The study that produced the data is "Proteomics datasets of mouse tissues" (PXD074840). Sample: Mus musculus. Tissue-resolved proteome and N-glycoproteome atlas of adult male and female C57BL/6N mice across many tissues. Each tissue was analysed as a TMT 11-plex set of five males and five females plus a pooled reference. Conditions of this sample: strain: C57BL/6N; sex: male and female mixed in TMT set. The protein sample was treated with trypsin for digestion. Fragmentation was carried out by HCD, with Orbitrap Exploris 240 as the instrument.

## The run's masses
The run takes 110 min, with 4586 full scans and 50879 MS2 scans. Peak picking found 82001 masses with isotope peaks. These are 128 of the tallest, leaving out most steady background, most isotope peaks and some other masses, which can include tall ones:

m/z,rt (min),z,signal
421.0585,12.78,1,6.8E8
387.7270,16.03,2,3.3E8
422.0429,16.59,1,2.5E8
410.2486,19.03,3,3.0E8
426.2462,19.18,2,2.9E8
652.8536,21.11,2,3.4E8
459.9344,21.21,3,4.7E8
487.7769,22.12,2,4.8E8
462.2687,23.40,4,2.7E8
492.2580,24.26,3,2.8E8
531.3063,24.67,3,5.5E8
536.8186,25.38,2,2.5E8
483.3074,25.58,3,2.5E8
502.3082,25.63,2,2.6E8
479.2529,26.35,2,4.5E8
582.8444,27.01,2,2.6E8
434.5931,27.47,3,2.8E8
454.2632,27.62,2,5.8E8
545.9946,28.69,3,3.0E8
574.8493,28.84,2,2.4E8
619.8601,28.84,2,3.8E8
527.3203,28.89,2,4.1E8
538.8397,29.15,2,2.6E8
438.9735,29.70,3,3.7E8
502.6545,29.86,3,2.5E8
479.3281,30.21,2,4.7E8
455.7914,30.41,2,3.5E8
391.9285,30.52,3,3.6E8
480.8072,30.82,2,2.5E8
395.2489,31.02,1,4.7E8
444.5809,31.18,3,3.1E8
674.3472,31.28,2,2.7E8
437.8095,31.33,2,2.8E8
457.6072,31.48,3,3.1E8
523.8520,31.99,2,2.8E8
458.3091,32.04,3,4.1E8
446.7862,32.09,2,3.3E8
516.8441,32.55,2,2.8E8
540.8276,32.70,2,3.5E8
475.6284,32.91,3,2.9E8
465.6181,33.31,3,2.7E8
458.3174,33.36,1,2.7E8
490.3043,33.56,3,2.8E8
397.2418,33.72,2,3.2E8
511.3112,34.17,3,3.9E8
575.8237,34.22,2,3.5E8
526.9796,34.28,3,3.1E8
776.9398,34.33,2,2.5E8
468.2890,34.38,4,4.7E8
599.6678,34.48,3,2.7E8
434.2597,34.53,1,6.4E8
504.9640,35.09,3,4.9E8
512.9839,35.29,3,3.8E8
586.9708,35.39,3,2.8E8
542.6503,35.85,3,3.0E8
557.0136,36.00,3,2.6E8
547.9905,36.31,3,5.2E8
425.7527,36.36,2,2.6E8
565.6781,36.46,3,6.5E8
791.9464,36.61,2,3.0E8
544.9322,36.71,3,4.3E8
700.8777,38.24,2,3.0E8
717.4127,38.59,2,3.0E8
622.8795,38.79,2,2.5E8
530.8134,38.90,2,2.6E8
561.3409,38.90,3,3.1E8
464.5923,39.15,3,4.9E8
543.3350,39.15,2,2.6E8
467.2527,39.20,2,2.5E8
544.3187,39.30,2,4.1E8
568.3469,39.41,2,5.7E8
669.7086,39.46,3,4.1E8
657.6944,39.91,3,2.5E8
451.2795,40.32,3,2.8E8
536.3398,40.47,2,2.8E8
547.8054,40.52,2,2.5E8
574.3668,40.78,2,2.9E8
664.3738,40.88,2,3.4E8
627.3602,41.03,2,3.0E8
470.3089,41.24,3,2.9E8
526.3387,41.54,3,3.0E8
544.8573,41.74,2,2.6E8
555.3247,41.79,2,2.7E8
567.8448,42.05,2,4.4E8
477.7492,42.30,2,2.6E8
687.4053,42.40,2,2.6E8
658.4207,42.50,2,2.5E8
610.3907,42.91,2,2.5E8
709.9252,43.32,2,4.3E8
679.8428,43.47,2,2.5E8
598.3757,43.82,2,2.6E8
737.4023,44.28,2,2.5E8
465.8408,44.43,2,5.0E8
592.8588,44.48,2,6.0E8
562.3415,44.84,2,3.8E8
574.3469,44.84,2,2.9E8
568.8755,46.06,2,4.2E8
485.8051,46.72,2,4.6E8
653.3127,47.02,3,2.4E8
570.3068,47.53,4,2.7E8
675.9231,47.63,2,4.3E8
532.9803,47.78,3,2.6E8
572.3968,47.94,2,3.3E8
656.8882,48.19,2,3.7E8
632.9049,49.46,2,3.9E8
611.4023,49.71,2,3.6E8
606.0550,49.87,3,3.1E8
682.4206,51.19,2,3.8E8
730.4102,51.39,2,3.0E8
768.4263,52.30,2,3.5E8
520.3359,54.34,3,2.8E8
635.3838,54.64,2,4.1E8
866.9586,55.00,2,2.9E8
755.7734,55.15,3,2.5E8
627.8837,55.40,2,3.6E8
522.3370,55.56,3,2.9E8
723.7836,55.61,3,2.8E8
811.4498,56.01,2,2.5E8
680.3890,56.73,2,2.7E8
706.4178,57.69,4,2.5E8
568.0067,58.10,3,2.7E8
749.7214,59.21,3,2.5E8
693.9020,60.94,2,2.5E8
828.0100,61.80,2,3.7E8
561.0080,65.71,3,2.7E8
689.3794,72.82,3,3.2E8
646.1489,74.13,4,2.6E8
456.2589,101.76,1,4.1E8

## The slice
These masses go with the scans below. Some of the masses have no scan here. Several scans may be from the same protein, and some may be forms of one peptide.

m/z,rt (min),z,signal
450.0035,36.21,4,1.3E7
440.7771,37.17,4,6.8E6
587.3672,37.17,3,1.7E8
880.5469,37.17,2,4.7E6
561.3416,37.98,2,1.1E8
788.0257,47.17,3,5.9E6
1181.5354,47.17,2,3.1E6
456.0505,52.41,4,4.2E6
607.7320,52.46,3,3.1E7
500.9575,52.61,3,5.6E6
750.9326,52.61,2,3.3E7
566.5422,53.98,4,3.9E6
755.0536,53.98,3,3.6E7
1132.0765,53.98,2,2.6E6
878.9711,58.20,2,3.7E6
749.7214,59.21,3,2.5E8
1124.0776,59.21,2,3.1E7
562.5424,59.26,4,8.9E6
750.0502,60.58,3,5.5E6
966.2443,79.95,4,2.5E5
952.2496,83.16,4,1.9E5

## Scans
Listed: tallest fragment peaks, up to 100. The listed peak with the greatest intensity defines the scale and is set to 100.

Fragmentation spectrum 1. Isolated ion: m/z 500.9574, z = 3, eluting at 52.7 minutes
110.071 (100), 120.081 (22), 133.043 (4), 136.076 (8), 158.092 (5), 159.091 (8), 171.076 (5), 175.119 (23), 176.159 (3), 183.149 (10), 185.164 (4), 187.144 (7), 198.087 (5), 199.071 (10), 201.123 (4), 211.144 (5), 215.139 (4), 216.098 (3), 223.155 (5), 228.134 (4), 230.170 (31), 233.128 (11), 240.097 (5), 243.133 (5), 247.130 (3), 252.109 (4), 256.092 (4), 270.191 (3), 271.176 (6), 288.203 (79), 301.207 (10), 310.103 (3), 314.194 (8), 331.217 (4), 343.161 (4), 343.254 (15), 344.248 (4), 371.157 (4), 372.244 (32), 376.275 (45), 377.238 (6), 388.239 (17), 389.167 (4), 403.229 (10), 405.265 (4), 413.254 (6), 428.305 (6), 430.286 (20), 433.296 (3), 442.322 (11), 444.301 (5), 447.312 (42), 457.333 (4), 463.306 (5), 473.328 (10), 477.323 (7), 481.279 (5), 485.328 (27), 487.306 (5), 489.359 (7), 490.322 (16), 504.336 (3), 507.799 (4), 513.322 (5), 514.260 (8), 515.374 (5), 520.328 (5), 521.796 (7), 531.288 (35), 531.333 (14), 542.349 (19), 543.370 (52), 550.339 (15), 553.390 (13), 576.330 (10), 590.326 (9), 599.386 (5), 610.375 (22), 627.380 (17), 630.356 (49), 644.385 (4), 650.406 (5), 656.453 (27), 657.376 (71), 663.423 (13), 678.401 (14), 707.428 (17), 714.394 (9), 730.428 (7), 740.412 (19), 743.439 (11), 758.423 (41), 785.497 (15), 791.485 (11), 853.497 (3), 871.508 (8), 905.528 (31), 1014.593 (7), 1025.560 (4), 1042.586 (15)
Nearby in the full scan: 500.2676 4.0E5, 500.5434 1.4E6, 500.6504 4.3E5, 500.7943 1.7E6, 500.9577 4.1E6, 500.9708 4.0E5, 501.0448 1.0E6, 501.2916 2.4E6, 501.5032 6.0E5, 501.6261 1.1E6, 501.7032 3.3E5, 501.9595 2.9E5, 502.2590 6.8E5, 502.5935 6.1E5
Suggested sequence: [+229.1629]-AAIGDTLVQDIR, almost certain, 99%
Annotation:
288.203  y2
657.376  b5
630.356  y5
758.423  b6
531.288  y4
372.244  b2
230.170  intact tag
485.328  b3
175.119  y1
740.412  b6-H2O
542.349  b4
743.439  y6
301.207  b1
403.229  y3
514.260  y4-NH3
871.508  b7
730.428  a6
271.176  y2-NH3
158.092  y1-NH3
457.333  a3
343.161  internal-VQD
344.248  a2
853.497  b7-H2O
270.191  y2-H2O

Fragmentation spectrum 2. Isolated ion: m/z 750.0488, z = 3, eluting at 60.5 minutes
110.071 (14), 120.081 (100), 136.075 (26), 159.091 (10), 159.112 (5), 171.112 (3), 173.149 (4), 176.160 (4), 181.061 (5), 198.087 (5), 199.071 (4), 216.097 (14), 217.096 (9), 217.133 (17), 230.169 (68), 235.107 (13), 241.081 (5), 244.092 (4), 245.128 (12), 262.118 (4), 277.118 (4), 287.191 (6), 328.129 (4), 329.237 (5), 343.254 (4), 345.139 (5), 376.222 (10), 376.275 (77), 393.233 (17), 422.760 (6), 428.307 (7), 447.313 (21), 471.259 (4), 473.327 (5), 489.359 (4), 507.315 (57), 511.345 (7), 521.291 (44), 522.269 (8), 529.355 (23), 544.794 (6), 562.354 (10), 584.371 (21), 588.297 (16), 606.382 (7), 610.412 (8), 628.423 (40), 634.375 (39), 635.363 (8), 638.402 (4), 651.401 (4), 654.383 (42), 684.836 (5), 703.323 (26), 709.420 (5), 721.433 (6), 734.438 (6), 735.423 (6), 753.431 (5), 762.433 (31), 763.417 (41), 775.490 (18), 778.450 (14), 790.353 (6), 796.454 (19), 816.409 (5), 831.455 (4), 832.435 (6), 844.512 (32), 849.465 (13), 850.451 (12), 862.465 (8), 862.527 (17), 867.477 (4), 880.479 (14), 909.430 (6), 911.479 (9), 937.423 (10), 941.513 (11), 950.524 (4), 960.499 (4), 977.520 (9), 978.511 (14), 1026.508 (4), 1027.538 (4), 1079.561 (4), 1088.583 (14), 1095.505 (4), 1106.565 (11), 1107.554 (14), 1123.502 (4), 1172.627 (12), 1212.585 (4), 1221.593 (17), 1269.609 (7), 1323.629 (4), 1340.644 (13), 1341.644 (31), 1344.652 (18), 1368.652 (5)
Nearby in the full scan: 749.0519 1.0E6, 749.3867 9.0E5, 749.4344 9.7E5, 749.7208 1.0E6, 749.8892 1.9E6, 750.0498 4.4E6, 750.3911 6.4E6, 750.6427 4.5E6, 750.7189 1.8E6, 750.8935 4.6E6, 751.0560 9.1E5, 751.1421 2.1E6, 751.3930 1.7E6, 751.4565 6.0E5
Suggested sequence: [+229.1629]-YQLQSQ[+0.9840]ENFEPFMK[+229.1629], about even, 50%; or [+229.1629]-YQLQSQEN[+0.9840]FEPFMK[+229.1629], less likely, 35%; or [+229.1629]-YQLQ[+0.9840]SQENFEPFMK[+229.1629], less likely, 10%
Localization is not certain.
Annotation for the first candidate:
120.081  F immonium
376.275  y1
230.169  intact tag
507.315  y2
521.291  b2
654.383  y3
634.375  b3
762.433  b4
136.075  Y immonium
1221.593  b8
393.233  b1
880.479  y5
978.511  b6
1107.554  b7
849.465  b5
376.222  y4^2
862.465  y5-H2O
606.382  a3
734.438  a4
832.435  b5-NH3
345.139  internal-QSQ[+0.9840]
1368.652  b9
960.499  b6-H2O
831.455  b5-H2O
1027.538  y6
1079.561  a7

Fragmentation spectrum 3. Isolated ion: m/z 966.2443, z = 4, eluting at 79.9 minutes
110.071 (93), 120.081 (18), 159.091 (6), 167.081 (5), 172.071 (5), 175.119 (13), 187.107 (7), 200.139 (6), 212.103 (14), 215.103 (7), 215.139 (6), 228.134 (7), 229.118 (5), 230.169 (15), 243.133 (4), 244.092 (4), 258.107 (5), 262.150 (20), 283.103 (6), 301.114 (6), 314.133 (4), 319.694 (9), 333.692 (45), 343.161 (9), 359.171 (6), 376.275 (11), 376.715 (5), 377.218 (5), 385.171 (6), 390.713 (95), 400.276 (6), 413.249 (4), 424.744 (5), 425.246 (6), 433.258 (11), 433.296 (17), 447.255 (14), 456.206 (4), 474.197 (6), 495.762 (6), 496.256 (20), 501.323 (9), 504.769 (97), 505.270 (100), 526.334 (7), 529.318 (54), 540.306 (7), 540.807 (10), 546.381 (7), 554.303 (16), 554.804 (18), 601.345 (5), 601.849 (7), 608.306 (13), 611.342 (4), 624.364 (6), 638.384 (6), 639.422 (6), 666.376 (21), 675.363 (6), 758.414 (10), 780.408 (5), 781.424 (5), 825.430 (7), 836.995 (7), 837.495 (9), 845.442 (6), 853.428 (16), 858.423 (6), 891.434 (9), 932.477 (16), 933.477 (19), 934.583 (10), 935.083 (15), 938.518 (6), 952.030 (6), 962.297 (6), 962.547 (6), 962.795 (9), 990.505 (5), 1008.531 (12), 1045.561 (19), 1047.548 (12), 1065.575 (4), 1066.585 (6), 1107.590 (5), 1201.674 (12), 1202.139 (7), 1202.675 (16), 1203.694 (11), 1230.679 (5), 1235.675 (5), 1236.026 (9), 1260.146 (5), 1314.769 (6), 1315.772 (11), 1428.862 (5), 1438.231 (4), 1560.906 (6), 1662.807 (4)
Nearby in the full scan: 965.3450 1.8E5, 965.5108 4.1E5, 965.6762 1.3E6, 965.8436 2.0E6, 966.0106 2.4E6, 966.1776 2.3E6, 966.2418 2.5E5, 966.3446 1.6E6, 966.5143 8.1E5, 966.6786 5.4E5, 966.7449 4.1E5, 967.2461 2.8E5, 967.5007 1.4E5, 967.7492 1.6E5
Suggested sequence: [+229.1629]-C[+57.0215]FAPWVGVAEDPVTGSTHTLLGPYWSEELGK[+229.1629], about even, 60%; or something else, about even, 40%
Annotation:
110.071  H immonium
120.081  F immonium
433.296  y2
230.169  intact tag
608.306  b3
376.275  y1
891.434  b5
546.381  y3
159.091  W immonium
990.505  b6

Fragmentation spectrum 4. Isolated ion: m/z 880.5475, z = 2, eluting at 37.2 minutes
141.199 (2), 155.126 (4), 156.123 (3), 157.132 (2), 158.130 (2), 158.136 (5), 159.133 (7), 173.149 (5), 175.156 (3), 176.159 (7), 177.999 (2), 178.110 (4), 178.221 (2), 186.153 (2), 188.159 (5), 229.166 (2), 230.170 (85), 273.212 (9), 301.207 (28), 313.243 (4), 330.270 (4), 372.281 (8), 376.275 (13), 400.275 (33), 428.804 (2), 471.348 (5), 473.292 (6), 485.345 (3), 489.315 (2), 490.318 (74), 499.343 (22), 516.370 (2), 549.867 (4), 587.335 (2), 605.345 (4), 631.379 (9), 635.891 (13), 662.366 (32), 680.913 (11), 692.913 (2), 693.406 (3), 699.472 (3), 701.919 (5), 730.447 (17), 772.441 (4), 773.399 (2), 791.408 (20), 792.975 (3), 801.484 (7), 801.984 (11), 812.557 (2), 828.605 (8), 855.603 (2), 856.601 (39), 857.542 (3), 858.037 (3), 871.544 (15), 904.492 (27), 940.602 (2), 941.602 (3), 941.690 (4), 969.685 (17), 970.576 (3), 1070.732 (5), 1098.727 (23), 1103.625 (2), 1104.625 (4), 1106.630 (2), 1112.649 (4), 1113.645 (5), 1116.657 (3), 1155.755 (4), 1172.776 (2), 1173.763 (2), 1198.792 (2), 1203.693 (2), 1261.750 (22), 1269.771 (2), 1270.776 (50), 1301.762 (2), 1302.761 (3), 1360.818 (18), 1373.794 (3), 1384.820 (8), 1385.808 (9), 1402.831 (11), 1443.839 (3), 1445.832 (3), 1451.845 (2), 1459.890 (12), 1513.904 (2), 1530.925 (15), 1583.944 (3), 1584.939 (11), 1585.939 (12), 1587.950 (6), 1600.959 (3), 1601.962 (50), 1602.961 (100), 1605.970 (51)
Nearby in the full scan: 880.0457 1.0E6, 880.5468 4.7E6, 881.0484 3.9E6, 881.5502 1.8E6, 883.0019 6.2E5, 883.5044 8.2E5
Suggested sequence: [+229.1629]-AVVK[+229.1629]LEGDNK[+229.1629], almost certain, 99%
Annotation:
230.170  intact tag
490.318  y2
1270.776  b8
856.601  b4
400.275  b2
662.366  y4
301.207  b1
904.492  y6
1098.727  b6
1261.750  y7
499.343  b3
791.408  y5
1360.818  y8
969.685  b5
730.447  y9^2
871.544  prec-H2O^2
635.891  b8^2
376.275  y1
1459.890  y9
680.913  y8^2
631.379  y7^2
273.212  a1
828.605  a4
1384.820  b9
372.281  a2
473.292  y2-NH3
471.348  a3
1070.732  a6
605.345  y3
941.690  a5
549.867  b6^2
1155.755  b7
485.345  b5^2
692.913  b9^2
773.399  y5-H2O
587.335  y3-H2O

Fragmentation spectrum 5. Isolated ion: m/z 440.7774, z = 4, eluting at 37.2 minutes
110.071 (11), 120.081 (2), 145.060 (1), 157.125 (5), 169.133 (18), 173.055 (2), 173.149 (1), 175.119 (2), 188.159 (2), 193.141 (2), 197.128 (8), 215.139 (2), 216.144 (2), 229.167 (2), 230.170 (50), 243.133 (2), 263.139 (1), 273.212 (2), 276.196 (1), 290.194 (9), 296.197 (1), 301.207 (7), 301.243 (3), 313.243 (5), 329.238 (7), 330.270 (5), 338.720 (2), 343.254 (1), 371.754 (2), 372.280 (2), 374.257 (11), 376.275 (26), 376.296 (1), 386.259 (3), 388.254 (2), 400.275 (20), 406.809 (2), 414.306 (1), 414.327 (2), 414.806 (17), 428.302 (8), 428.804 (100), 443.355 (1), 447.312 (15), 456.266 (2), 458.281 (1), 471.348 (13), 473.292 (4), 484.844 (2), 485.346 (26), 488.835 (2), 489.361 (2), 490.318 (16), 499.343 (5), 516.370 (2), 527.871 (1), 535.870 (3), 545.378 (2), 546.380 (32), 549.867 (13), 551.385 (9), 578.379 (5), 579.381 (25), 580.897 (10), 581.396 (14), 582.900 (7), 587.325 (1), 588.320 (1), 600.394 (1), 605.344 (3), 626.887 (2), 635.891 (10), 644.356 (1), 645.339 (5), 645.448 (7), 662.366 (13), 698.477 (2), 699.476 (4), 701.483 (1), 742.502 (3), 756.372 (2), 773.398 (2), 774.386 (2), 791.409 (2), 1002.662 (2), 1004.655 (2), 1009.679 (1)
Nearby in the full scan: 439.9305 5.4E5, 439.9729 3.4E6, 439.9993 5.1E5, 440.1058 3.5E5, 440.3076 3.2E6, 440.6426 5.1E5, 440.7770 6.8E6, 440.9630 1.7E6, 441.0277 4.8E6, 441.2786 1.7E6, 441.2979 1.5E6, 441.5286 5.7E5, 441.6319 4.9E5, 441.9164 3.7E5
Same neutral mass as scan 4, at another charge and at about the same time. Recurring here: scan 4's b5^2, b6^2, b8^2, y1, y2, y3, y4 and y5.
Suggested sequence: [+229.1629]-AVVK[+229.1629]LEGDNK[+229.1629], almost certain, 99%
Annotation:
428.804  b4^2
230.170  intact tag
376.275  y1
485.346  b5^2
400.275  b2
490.318  y2
471.348  a3
662.366  y4
549.867  b6^2
635.891  b8^2
301.207  b1
499.343  b3
645.339  y4-NH3
578.379  b7^2
473.292  y2-NH3
605.344  y3
243.133  internal-LE
774.386  y5-NH3
215.139  internal-LE-CO
773.398  y5-H2O
372.280  a2
626.887  b8-H2O^2
791.409  y5
273.212  a1
173.055  internal-GD
644.356  y4-H2O
588.320  y3-NH3
145.060  internal-GD-CO
600.394  internal-K[+229.1629]LE

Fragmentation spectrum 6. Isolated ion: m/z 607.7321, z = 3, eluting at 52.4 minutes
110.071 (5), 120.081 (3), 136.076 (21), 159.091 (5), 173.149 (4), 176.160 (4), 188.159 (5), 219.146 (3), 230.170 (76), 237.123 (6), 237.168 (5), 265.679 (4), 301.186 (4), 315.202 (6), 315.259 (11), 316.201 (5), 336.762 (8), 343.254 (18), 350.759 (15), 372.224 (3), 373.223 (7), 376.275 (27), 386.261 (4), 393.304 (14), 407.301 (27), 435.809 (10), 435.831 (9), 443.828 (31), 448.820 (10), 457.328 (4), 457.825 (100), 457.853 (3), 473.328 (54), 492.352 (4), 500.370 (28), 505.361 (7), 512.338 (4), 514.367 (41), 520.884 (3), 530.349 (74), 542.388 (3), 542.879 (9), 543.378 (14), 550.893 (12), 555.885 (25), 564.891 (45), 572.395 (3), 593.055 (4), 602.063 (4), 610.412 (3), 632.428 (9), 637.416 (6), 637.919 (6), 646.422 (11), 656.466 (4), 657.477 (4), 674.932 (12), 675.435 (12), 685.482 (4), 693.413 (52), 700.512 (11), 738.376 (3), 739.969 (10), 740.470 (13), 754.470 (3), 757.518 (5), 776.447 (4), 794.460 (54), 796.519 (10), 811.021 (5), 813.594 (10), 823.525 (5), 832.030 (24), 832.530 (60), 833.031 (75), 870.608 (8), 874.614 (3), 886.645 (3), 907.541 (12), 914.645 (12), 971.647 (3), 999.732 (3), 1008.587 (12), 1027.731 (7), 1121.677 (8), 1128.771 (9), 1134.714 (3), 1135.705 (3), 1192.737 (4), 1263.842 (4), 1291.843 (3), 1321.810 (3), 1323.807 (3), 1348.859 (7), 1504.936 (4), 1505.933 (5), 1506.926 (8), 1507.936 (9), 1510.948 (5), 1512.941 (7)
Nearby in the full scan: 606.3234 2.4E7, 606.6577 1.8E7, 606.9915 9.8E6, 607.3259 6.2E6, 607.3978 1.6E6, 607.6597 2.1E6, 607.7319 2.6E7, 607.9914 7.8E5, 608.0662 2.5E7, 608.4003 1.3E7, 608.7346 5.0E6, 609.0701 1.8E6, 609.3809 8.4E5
Suggested sequence: [+229.1629]-IK[+229.1629]LTITYGPK[+229.1629], almost certain, 99%
Annotation:
457.825  b4^2
230.170  intact tag
530.349  y3
473.328  y2
794.460  y5
693.413  y4
564.891  b6^2
514.367  b5^2
407.301  b3^2
376.275  y1
555.885  b6-H2O^2
136.076  Y immonium
343.254  b1
350.759  b2^2
740.470  y9^2 13C
1008.587  y7
914.645  b4
675.435  b8^2 13C
907.541  y6
674.932  b8^2
700.512  b2
315.259  a1
646.422  b7^2
448.820  b4-H2O^2
739.969  y9^2
813.594  b3
1128.771  b6
1121.677  y8
1348.859  b8
1027.731  b5
505.361  b5-H2O^2
637.919  b7-H2O^2 13C
637.416  b7-H2O^2
237.168  y2^2
265.679  y3^2
776.447  y5-H2O
512.338  y3-H2O
1263.842  a7
685.482  internal-K[+229.1629]LTI
999.732  a5
572.395  internal-K[+229.1629]LT
1291.843  b7
886.645  a4

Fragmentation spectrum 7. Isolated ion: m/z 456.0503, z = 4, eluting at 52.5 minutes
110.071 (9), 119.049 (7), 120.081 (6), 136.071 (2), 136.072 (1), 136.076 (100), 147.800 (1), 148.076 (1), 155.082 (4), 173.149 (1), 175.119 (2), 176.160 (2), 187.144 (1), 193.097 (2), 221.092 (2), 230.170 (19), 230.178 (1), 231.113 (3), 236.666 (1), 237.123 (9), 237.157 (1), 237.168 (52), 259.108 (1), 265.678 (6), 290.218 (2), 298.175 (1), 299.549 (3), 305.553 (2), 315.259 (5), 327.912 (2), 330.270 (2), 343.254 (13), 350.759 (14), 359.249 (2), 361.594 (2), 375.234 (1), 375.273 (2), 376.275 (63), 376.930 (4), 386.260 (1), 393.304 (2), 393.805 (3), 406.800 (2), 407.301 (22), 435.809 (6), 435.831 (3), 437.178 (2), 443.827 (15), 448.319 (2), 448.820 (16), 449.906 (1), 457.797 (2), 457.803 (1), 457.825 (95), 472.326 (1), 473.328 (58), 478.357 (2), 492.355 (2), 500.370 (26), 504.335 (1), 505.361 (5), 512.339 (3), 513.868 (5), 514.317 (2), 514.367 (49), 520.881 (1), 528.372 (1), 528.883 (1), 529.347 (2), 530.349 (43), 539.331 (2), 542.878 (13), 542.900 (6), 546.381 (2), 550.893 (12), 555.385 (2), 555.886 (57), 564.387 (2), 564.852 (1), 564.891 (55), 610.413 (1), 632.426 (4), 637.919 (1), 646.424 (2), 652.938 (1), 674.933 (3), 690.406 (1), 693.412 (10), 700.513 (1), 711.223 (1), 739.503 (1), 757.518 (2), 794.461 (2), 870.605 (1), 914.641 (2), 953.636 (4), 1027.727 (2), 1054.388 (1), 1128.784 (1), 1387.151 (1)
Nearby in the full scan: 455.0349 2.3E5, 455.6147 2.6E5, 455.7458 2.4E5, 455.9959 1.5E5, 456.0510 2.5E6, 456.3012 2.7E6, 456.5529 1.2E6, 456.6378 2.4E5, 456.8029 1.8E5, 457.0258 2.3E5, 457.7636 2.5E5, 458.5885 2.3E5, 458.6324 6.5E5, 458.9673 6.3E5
The same neutral mass as scan 6, in a different charge state and at about the same time. Shared peaks include scan 6's b8^2, y1, y2, y2^2, y3, y3^2, y4 and y5.
Suggested sequence: [+229.1629]-IK[+229.1629]LTITYGPK[+229.1629], almost certain, 99%
Annotation:
136.076  Y immonium
457.825  b4^2
376.275  y1
473.328  y2
555.886  b6-H2O^2
564.891  b6^2
237.168  y2^2
514.367  b5^2
530.349  y3
407.301  b3^2
230.170  intact tag
448.820  b4-H2O^2
350.759  b2^2
343.254  b1
693.412  y4
265.678  y3^2
315.259  a1
505.361  b5-H2O^2
155.082  internal-GP
674.933  b8^2
512.339  y3-H2O
646.424  b7^2
794.461  y5
914.641  b4
193.097  internal-YG-CO
221.092  internal-YG
1027.727  b5
359.249  y1-NH3
1128.784  b6
700.513  b2

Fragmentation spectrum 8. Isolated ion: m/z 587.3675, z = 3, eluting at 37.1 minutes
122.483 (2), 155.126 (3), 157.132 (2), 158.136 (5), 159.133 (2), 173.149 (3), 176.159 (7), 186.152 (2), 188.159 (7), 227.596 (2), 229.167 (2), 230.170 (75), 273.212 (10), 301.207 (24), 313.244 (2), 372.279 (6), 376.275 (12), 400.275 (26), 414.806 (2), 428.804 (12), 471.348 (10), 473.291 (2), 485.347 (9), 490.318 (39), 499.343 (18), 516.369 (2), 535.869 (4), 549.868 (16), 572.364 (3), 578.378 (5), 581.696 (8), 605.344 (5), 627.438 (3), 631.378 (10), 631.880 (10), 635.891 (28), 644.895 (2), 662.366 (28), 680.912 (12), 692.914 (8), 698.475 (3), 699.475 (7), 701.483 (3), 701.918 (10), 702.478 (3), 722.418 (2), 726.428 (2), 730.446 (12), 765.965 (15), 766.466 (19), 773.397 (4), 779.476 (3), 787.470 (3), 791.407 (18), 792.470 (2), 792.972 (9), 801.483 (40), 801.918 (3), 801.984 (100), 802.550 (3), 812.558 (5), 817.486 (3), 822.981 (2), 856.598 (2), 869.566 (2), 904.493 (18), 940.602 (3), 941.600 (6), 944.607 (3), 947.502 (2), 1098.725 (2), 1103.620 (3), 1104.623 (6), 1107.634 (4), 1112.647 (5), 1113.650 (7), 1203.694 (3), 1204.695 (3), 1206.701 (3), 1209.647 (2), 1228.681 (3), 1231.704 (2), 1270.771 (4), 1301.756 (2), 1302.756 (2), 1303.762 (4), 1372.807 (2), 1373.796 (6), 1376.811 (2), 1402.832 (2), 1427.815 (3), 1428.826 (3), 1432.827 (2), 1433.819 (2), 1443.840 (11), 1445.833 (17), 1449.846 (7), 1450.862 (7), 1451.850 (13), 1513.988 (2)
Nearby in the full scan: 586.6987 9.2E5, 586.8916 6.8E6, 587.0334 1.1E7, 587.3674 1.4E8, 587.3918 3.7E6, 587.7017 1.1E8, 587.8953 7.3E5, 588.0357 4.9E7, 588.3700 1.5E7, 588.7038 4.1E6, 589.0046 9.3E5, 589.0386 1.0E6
Same neutral mass as scan 5, in a different charge state and at about the same time. The peaks in common include that scan's b6^2, b7^2, b8^2, y1, y2, y3, y4 and y5.
Suggested sequence: [+229.1629]-AVVK[+229.1629]LEGDNK[+229.1629], almost certain, 99%
Annotation:
230.170  intact tag
490.318  y2
635.891  b8^2
662.366  y4
400.275  b2
301.207  b1
499.343  b3
904.493  y6
791.407  y5
549.868  b6^2
730.446  y9^2
680.912  y8^2
376.275  y1
428.804  b4^2
273.212  a1
631.880  y7^2 13C
471.348  a3
631.378  y7^2
485.347  b5^2
692.914  b9^2
581.696  prec-NH3^3
372.279  a2
605.344  y3
578.378  b7^2
773.397  y5-H2O
1270.771  b8
473.291  y2-NH3
1098.725  b6
856.598  b4

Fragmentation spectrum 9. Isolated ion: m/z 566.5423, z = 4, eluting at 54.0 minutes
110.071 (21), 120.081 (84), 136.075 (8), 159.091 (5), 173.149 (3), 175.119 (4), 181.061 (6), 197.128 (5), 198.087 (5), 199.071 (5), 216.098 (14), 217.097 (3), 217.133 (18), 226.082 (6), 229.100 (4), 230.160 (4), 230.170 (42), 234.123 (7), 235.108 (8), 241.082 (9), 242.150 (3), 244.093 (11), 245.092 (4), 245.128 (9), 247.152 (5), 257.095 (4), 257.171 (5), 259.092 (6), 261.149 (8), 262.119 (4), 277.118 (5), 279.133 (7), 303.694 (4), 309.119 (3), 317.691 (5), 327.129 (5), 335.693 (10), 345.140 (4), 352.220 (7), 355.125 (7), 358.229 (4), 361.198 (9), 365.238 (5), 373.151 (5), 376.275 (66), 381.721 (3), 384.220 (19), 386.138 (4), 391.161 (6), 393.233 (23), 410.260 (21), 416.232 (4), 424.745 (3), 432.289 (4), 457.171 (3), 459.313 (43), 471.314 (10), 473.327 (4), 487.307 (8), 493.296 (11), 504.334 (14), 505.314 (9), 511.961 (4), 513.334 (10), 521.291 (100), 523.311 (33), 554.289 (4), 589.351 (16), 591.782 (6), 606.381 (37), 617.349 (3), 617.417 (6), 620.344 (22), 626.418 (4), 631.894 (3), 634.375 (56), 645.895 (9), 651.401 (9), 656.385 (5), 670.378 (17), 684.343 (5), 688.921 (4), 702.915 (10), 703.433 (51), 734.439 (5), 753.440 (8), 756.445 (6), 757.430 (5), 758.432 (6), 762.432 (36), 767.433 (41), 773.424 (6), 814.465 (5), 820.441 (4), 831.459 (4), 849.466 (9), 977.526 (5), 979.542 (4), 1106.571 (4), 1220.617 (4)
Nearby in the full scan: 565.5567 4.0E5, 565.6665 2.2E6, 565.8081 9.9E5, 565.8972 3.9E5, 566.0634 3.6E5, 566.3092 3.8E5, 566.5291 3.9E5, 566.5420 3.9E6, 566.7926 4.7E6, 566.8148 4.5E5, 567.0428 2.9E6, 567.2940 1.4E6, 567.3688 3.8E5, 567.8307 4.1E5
Suggested sequence: [+229.1629]-YQLQSQENFEPFM[+15.9949]K[+229.1629], almost certain, 99%
Annotation:
521.291  b2
120.081  F immonium
376.275  y1
634.375  b3
703.433  y4-CH4SO
459.313  y2-CH4SO
230.170  intact tag
767.433  y4
606.381  a3
762.432  b4
523.311  y2
393.233  b1
384.220  y4^2
217.133  internal-PF-CO
670.378  y3
216.098  internal-QS
244.093  internal-EN
493.296  a2
335.693  y3^2
849.466  b5
245.128  internal-PF
136.075  Y immonium
234.123  internal-NF-CO
352.220  y4-CH4SO^2
391.161  internal-ENF
226.082  internal-EN-H2O
277.118  internal-FE
977.526  b6
365.238  a1
734.439  a4
198.087  internal-QS-H2O
327.129  internal-SQE-H2O
373.151  internal-ENF-H2O
303.694  y3-CH4SO^2
831.459  b5-H2O
262.119  internal-NF
1220.617  b8
345.140  internal-SQE
979.542  y6-CH4SO
1106.571  b7
617.349  b3-NH3
242.150  internal-QL

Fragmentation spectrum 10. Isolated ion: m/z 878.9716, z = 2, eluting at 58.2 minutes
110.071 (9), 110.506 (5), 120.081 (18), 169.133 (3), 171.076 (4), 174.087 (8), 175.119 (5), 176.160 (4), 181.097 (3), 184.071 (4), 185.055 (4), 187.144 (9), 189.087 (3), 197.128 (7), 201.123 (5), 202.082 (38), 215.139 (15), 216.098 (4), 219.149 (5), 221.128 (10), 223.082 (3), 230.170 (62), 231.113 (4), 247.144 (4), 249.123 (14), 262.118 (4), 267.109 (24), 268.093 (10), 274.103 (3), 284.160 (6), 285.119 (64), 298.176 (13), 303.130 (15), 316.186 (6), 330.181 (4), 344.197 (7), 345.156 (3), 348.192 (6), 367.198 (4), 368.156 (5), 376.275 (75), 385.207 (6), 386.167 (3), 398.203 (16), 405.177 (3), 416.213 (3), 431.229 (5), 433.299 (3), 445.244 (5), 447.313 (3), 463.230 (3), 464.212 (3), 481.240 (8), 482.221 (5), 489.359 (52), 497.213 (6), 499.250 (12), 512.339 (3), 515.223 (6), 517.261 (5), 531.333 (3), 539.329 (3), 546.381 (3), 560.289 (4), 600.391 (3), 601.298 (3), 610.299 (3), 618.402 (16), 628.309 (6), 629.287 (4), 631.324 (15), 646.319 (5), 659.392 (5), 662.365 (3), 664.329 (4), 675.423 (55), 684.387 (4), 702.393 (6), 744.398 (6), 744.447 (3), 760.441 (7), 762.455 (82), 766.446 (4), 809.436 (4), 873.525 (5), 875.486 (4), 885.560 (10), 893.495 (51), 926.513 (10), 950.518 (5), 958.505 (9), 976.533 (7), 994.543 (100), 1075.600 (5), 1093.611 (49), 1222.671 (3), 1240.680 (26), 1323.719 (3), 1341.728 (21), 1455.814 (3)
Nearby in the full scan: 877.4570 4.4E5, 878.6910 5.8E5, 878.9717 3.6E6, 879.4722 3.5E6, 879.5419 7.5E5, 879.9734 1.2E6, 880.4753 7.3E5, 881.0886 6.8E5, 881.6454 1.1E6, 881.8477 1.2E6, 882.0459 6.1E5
Suggested sequence: NSTLTFVTMSGELK[+229.1629], almost certain, 99%
Annotation:
994.543  y7
762.455  y5
376.275  y1
285.119  b3-H2O
230.170  intact tag
675.423  y4
489.359  y2
893.495  y6
1093.611  y8
202.082  b2
1240.680  y9
1341.728  y10
120.081  F immonium
398.203  b4-H2O
618.402  y3
303.130  b3
215.139  internal-TL
249.123  internal-TF
298.176  internal-TLT-H2O
499.250  b5-H2O
221.128  internal-TF-CO
187.144  internal-TL-CO
174.087  a2
976.533  y7-H2O
197.128  internal-TL-H2O
348.192  internal-TFV
316.186  internal-TLT
517.261  b5
219.149  internal-FV-CO
201.123  internal-VT
1075.600  y8-H2O
646.319  b6-H2O
184.071  b2-H2O
171.076  internal-ST-H2O
231.113  internal-TF-H2O
247.144  internal-FV
330.181  internal-TFV-H2O
185.055  b2-NH3
664.329  b6
875.486  y6-H2O
744.447  y5-H2O
1323.719  y10-H2O
662.365  y10-H2O^2
274.103  internal-SGE
189.087  internal-ST
600.391  y3-H2O
1222.671  y9-H2O
416.213  b4

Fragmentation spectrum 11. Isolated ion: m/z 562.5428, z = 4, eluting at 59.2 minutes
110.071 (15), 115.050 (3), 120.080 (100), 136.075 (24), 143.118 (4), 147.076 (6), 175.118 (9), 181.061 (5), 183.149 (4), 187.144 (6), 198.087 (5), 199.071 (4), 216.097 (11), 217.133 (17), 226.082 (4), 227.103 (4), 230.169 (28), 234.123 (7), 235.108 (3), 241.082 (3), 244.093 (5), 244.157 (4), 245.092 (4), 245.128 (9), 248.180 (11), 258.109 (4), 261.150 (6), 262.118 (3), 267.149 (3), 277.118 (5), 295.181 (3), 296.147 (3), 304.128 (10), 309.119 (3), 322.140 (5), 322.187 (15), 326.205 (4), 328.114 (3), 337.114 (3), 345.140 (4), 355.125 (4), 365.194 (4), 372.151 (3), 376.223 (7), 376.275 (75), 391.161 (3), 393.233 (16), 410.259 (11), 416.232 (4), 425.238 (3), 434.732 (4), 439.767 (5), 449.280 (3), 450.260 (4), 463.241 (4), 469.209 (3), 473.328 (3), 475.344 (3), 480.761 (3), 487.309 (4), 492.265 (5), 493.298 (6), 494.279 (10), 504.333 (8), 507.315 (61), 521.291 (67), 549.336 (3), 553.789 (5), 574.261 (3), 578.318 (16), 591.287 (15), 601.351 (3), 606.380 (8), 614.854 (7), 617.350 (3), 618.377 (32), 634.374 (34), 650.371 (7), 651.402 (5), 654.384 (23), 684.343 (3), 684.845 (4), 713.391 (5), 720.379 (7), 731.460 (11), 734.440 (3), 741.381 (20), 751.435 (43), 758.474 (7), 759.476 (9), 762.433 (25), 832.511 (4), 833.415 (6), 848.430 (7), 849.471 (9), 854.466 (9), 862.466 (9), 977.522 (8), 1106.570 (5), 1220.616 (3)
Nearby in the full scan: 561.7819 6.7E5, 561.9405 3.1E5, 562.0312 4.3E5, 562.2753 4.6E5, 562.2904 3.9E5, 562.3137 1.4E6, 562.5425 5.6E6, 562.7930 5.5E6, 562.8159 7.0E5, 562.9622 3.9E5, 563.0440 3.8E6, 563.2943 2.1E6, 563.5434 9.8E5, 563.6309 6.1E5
Relative to scan 9, this peptide measures about 16.00 Da lighter. The peaks in common include scan 9's b2, b3, b4, b5, b6, b7, b8 and y1. Shifted by that mass, divided by the ion's charge: scan 9's y2 to 507.315, y3 to 654.384, y4 to 751.435, y4^2 to 376.223.
Suggested sequence: [+229.1629]-YQLQSQENFEPFMK[+229.1629], almost certain, 99%
Annotation:
120.080  F immonium
376.275  y1
521.291  b2
507.315  y2
751.435  y4
634.374  b3
230.169  intact tag
762.433  b4
136.075  Y immonium
654.384  y3
217.133  internal-PF-CO
393.233  b1
216.097  internal-QS
849.471  b5
862.466  y5-H2O
245.128  internal-PF
606.380  a3
977.522  b6
234.123  internal-NF-CO
376.223  y4^2
493.298  a2
198.087  internal-QS-H2O
1106.570  b7
277.118  internal-FE
244.093  internal-EN
345.140  internal-SQE
226.082  internal-EN-H2O
227.103  internal-EP
258.109  internal-QE
1220.616  b8
617.350  b3-NH3
391.161  internal-ENF
734.440  a4
372.151  internal-QEN
262.118  internal-NF

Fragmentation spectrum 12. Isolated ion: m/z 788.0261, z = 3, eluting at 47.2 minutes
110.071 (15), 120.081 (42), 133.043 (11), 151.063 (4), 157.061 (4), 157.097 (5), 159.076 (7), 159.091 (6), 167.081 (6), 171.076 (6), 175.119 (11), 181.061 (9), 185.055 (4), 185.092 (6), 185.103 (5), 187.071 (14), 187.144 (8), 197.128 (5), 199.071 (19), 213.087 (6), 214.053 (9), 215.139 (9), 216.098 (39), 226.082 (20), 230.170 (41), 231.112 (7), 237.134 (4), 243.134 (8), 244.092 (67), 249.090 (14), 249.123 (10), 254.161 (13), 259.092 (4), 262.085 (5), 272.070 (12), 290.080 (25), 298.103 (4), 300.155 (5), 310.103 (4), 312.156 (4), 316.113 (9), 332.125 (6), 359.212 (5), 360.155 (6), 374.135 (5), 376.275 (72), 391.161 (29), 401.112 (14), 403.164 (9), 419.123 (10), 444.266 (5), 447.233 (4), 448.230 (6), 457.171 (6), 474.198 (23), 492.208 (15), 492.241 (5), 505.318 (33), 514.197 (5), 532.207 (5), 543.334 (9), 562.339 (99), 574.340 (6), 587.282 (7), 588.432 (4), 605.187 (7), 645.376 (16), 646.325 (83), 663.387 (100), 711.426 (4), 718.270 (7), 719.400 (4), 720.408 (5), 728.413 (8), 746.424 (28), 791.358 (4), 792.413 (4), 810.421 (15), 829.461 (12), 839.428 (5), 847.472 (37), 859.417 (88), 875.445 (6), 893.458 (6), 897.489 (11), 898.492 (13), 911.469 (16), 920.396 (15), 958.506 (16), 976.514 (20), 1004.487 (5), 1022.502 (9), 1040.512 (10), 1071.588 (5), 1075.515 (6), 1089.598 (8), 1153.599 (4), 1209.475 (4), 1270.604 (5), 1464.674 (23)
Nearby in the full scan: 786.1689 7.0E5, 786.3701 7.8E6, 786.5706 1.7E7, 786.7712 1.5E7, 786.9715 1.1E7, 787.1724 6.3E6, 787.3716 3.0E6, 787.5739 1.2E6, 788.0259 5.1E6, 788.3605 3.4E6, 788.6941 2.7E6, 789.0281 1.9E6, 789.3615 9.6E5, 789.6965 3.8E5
Suggested sequence: NEFTLGEEC[+57.0215]ELETM[+15.9949]TGEK[+229.1629], almost certain, 99%
Annotation:
663.387  y4
562.339  y3
376.275  y1
244.092  b2
120.081  F immonium
230.170  intact tag
216.098  a2
847.472  y6-CH4SO
505.318  y2
391.161  b3
746.424  y5-CH4SO
290.080  internal-EC[+57.0215]
474.198  b4-H2O
976.514  y7-CH4SO
226.082  b2-H2O
911.469  y6
645.376  y4-H2O
920.396  b8
492.208  b4
810.421  y5
187.071  internal-GE
249.090  internal-TM[+15.9949]
401.112  internal-EEC[+57.0215]-H2O
272.070  internal-EC[+57.0215]-H2O
133.043  C(cam) immonium
1040.512  y7
419.123  internal-EEC[+57.0215]
249.123  internal-FT
215.139  internal-TL
316.113  internal-GEE
403.164  internal-C[+57.0215]EL
1022.502  y7-H2O
1089.598  y8-CH4SO
243.134  internal-EL
187.144  internal-TL-CO
587.282  b5-H2O
231.112  internal-FT-H2O
159.076  internal-TG
893.458  y6-H2O
532.207  internal-EC[+57.0215]EL
374.135  b3-NH3
300.155  internal-LGE
262.085  internal-EC[+57.0215]-CO
197.128  internal-TL-H2O
791.358  b7
259.092  internal-EE
1153.599  y8
792.413  y5-H2O
298.103  internal-GEE-H2O
447.233  y6-H2O^2
1209.475  b10

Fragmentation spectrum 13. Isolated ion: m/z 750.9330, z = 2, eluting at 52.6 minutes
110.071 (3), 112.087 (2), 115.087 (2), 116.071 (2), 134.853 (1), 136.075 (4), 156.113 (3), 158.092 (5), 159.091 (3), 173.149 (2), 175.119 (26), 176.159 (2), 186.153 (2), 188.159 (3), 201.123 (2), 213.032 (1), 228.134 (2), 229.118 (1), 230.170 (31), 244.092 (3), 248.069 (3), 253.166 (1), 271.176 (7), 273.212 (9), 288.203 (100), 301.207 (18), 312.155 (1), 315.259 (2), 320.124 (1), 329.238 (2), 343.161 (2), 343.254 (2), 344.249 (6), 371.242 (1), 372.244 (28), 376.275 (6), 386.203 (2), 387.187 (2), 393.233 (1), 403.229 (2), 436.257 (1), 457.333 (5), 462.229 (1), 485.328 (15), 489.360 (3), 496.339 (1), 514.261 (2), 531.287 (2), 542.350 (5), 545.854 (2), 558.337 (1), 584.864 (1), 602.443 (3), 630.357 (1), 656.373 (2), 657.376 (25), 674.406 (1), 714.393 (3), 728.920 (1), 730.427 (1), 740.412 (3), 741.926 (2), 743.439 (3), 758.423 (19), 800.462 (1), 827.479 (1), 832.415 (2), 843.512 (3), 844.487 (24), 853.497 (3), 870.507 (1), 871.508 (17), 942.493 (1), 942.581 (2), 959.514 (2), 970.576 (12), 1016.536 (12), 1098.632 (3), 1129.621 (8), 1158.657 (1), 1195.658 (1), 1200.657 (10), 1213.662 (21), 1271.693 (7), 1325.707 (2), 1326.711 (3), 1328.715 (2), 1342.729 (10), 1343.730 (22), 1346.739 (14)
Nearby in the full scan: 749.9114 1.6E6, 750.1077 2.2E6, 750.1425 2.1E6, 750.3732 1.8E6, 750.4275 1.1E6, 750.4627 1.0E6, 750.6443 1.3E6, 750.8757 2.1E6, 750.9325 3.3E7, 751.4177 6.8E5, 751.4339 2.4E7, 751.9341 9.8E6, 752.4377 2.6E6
Same neutral mass as scan 1, at another charge and at about the same time. The peaks in common include scan 1's b6, b7, y1, y2, y3, y4, y5 and y6.
Suggested sequence: [+229.1629]-AAIGDTLVQDIR, almost certain, 99%
Annotation:
288.203  y2
230.170  intact tag
372.244  b2
175.119  y1
657.376  b5
844.487  y7
1213.662  b10
758.423  b6
301.207  b1
871.508  b7
485.328  b3
1016.536  y9
970.576  b8
1200.657  y11
273.212  a1
1129.621  y10
271.176  y2-NH3
344.249  a2
542.350  b4
457.333  a3
158.092  y1-NH3
853.497  b7-H2O
843.512  a7
740.412  b6-H2O
1098.632  b9
244.092  internal-QD
743.439  y6
514.261  y4-NH3
201.123  internal-DI-CO
741.926  prec-H2O^2
387.187  internal-IGDT
959.514  y8
403.229  y3
942.581  a8
228.134  internal-VQ
112.087  R-NH3 immonium
343.161  internal-VQD
531.287  y4
386.203  y3-NH3
229.118  internal-DI
942.493  y8-NH3
730.427  a6
630.357  y5
1195.658  b10-H2O

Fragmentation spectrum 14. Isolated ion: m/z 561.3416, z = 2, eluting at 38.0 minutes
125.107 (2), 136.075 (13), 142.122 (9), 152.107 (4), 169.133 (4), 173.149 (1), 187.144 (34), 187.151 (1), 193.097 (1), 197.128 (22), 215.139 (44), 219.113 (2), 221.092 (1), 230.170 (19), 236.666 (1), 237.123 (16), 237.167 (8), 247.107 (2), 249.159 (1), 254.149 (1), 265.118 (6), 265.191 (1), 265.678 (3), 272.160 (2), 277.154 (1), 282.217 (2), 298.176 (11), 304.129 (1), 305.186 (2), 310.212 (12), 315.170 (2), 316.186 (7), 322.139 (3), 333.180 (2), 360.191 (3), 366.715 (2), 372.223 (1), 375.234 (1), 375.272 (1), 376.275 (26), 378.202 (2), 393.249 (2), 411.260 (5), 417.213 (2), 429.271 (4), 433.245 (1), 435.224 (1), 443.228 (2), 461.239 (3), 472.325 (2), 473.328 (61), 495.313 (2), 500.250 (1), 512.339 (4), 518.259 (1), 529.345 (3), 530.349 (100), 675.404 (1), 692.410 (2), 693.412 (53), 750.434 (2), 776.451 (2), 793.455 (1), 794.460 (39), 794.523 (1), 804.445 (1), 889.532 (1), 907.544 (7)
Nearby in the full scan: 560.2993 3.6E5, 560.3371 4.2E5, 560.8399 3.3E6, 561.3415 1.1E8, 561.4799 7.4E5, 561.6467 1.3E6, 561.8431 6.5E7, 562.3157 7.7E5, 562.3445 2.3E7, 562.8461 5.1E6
Relative to scan 7, the neutral mass is about 699.50 Da lighter. The peaks in common include scan 7's y1, y2, y3, y4 and y5. Shifted by that mass: scan 7's b4 to 215.139 (b2 here), b6 to 429.271 (b4 here).
Suggested sequence: LTITYGPK[+229.1629], almost certain, 99%
Annotation:
530.349  y3
473.328  y2
693.412  y4
215.139  b2
794.460  y5
187.144  a2
376.275  y1
197.128  b2-H2O
230.170  intact tag
237.123  internal-TY-CO
136.075  Y immonium
310.212  b3-H2O
298.176  internal-TIT-H2O
316.186  internal-TIT
907.544  y6
265.118  internal-TY
411.260  b4-H2O
429.271  b4
512.339  y3-H2O
322.139  internal-TYG
360.191  internal-ITY-H2O
378.202  internal-ITY
247.107  internal-TY-H2O
776.451  y5-H2O
435.224  internal-ITYG
889.532  y6-H2O
221.092  internal-YG
304.129  internal-TYG-H2O
193.097  internal-YG-CO
675.404  y4-H2O

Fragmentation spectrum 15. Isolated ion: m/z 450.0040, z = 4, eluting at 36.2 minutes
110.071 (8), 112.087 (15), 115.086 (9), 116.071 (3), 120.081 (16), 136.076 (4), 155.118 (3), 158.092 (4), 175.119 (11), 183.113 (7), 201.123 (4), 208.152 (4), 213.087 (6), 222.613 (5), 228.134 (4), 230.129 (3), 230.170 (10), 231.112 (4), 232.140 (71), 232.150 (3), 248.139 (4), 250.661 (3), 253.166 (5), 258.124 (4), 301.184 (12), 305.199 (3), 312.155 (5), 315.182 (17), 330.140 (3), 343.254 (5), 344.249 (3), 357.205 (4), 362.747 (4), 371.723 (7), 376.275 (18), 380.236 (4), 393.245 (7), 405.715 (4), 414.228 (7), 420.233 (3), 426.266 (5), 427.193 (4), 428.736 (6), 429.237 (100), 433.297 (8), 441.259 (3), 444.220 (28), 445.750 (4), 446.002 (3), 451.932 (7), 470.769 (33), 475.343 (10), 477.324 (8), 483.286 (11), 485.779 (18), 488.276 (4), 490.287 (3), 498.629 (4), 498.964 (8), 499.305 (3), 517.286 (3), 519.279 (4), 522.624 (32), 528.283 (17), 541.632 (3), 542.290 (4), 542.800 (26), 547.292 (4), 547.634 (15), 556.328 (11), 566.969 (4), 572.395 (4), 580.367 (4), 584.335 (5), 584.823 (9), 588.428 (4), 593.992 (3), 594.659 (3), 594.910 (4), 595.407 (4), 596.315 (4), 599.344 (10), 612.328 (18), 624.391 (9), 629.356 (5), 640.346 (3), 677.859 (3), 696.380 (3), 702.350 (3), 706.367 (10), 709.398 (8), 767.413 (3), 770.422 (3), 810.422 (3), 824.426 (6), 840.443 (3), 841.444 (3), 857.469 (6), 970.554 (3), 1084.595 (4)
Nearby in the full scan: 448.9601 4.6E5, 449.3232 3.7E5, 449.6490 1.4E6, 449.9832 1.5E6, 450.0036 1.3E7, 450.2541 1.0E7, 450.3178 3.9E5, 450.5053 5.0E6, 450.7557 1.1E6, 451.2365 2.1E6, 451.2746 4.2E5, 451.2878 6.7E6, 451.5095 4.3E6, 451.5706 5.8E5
Suggested sequence: [+229.1629]-RGGELDINLRPDGR, almost certain, 99%
Annotation:
429.237  b6^2
232.140  y2
470.769  y8^2
522.624  b12^3
444.220  y4
542.800  b8^2
612.328  b4-NH3
485.779  b7^2
315.182  b4^2
528.283  y9^2
112.087  R-NH3 immonium
175.119  y1
483.286  b3-NH3
230.170  intact tag
599.344  b9^2
706.367  y13^2
584.823  y10^2
414.228  y7^2
371.723  b5^2
451.932  b10^3
213.087  internal-PD
857.469  b6
222.613  y4^2
426.266  b2-NH3
629.356  b4
427.193  y4-NH3
357.205  y6^2
405.715  y7-NH3^2
1084.595  b8
228.134  internal-IN
519.279  y9-H2O^2
445.750  prec-NH3^4
158.092  y1-NH3
810.422  y7-NH3
677.859  y12^2
696.380  y6-NH3
541.632  b13^3
420.233  b6-H2O^2
330.140  y3-NH3
640.346  y11-H2O^2
840.443  b6-NH3
970.554  b7
446.002  prec-NH3^4 13C
250.661  b3^2

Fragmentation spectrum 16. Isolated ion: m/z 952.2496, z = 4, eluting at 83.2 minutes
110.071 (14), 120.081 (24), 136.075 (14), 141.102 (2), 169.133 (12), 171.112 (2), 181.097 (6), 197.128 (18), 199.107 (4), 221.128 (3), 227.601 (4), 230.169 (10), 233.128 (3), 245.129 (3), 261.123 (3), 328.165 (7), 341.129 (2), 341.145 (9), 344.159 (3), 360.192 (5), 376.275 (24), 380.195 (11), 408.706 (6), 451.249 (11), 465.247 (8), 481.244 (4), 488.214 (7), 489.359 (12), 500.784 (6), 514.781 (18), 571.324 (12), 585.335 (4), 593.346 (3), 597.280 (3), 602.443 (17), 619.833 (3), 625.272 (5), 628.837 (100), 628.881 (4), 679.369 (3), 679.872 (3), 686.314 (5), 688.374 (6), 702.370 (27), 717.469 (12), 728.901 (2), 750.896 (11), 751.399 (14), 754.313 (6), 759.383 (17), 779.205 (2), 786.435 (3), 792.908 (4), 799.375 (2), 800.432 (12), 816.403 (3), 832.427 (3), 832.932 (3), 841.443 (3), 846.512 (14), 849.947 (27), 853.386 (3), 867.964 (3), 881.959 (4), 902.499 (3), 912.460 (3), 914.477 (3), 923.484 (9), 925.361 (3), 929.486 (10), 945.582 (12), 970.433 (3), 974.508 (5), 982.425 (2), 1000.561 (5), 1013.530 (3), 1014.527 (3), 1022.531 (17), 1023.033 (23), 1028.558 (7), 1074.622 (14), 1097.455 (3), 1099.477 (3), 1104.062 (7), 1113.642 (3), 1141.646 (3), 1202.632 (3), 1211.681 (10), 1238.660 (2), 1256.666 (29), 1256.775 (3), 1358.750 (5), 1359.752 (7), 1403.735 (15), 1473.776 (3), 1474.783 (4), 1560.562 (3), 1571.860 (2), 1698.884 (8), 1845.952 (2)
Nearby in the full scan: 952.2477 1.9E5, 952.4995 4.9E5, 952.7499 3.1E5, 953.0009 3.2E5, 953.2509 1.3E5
Suggested sequence: [+229.1629]-REEDGIVLDFPVYPTFPQDFHEVEDLIK[+229.1629], almost certain, 99%
Annotation:
628.837  b9^2
1256.666  b9
849.947  y12^2
702.370  b10^2
376.275  y1
120.081  F immonium
1023.033  y15^2 13C
197.128  internal-PV
514.781  b7^2
759.383  b4
1022.531  y15^2
602.443  y3
1403.735  b10
1074.622  y7
846.512  y5
751.399  b11^2 13C
110.071  H immonium
136.075  Y immonium
169.133  internal-PV-CO
571.324  b8^2
945.582  y6
717.469  y4
489.359  y2
800.432  b12^2
380.195  b4^2
750.896  b11^2
929.486  b6
1211.681  y8
230.169  intact tag
923.484  y13^2
341.145  internal-PQD
1698.884  y12
465.247  b6^2
1028.558  b7
488.214  internal-FPQD
1104.062  y16^2
1359.752  y9 13C
181.097  internal-PT-H2O
408.706  b5^2
754.313  internal-PQDFHE
360.192  internal-PVY
1358.750  y9
1000.561  a7
625.272  internal-PQDFH
686.314  internal-PTFPQD
1474.783  y10 13C
199.107  internal-PT
792.908  y11-NH3^2
881.959  b13^2
1141.646  b8
1473.776  y10
679.872  y9^2
1113.642  a8
914.477  y13-H2O^2
261.123  internal-YP
233.128  internal-YP-CO
816.403  b5
912.460  b6-NH3
1013.530  y15-H2O^2
619.833  b9-H2O^2
245.129  internal-FP
171.112  internal-GI
1238.660  b9-H2O
1845.952  y13
799.375  b5-NH3

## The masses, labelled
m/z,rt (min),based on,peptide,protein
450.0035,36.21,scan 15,[+229.1629]-RGGELDINLRPDGR,Pbld2
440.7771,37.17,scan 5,[+229.1629]-AVVK[+229.1629]LEGDNK[+229.1629],Fabp1
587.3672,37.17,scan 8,[+229.1629]-AVVK[+229.1629]LEGDNK[+229.1629],Fabp1
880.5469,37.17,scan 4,[+229.1629]-AVVK[+229.1629]LEGDNK[+229.1629],Fabp1
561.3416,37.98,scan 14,LTITYGPK[+229.1629],Fabp1
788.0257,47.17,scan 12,NEFTLGEEC[+57.0215]ELETM[+15.9949]TGEK[+229.1629],Fabp1
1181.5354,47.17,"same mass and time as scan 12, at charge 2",NEFTLGEEC[+57.0215]ELETM[+15.9949]TGEK[+229.1629],Fabp1
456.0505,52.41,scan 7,[+229.1629]-IK[+229.1629]LTITYGPK[+229.1629],Fabp1
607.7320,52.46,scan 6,[+229.1629]-IK[+229.1629]LTITYGPK[+229.1629],Fabp1
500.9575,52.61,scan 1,[+229.1629]-AAIGDTLVQDIR,Pbld2 (or a close relative)
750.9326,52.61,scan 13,[+229.1629]-AAIGDTLVQDIR,Pbld2 (or a close relative)
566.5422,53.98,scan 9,[+229.1629]-YQLQSQENFEPFM[+15.9949]K[+229.1629],Fabp1
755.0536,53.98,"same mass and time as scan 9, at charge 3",[+229.1629]-YQLQSQENFEPFM[+15.9949]K[+229.1629],Fabp1
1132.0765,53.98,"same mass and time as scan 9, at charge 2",[+229.1629]-YQLQSQENFEPFM[+15.9949]K[+229.1629],Fabp1
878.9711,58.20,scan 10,NSTLTFVTMSGELK[+229.1629],Pbld2 (or a close relative)
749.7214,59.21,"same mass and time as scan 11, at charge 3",[+229.1629]-YQLQSQENFEPFMK[+229.1629],Fabp1
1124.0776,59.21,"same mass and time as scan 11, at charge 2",[+229.1629]-YQLQSQENFEPFMK[+229.1629],Fabp1
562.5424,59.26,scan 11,[+229.1629]-YQLQSQENFEPFMK[+229.1629],Fabp1
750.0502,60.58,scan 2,[+229.1629]-YQLQSQ[+0.9840]ENFEPFMK[+229.1629] (site uncertain),Fabp1
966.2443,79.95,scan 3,[+229.1629]-C[+57.0215]FAPWVGVAEDPVTGSTHTLLGPYWSEELGK[+229.1629] (uncertain),"Pbld2, if the peptide is right"
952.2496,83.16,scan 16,[+229.1629]-REEDGIVLDFPVYPTFPQDFHEVEDLIK[+229.1629],Pbld2

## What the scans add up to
- Scans 1, 10, 13, 15 and 16: 4 peptides of Phenazine biosynthesis-like domain-containing protein 2 (Pbld2, Q9CXN7). These scans cover residues 98-111, 114-153 and 258-271 of its 288 residues. 2 of the peptides could also come from a close relative. Scan 3 may belong here too.
- Scans 2, 4, 5, 6, 7, 8, 9, 11, 12 and 14: 5 peptides of Fatty acid-binding protein, liver (Fabp1, P12710). These scans cover residues 7-20, 48-57, 61-78 and 81-90 of its 127 residues.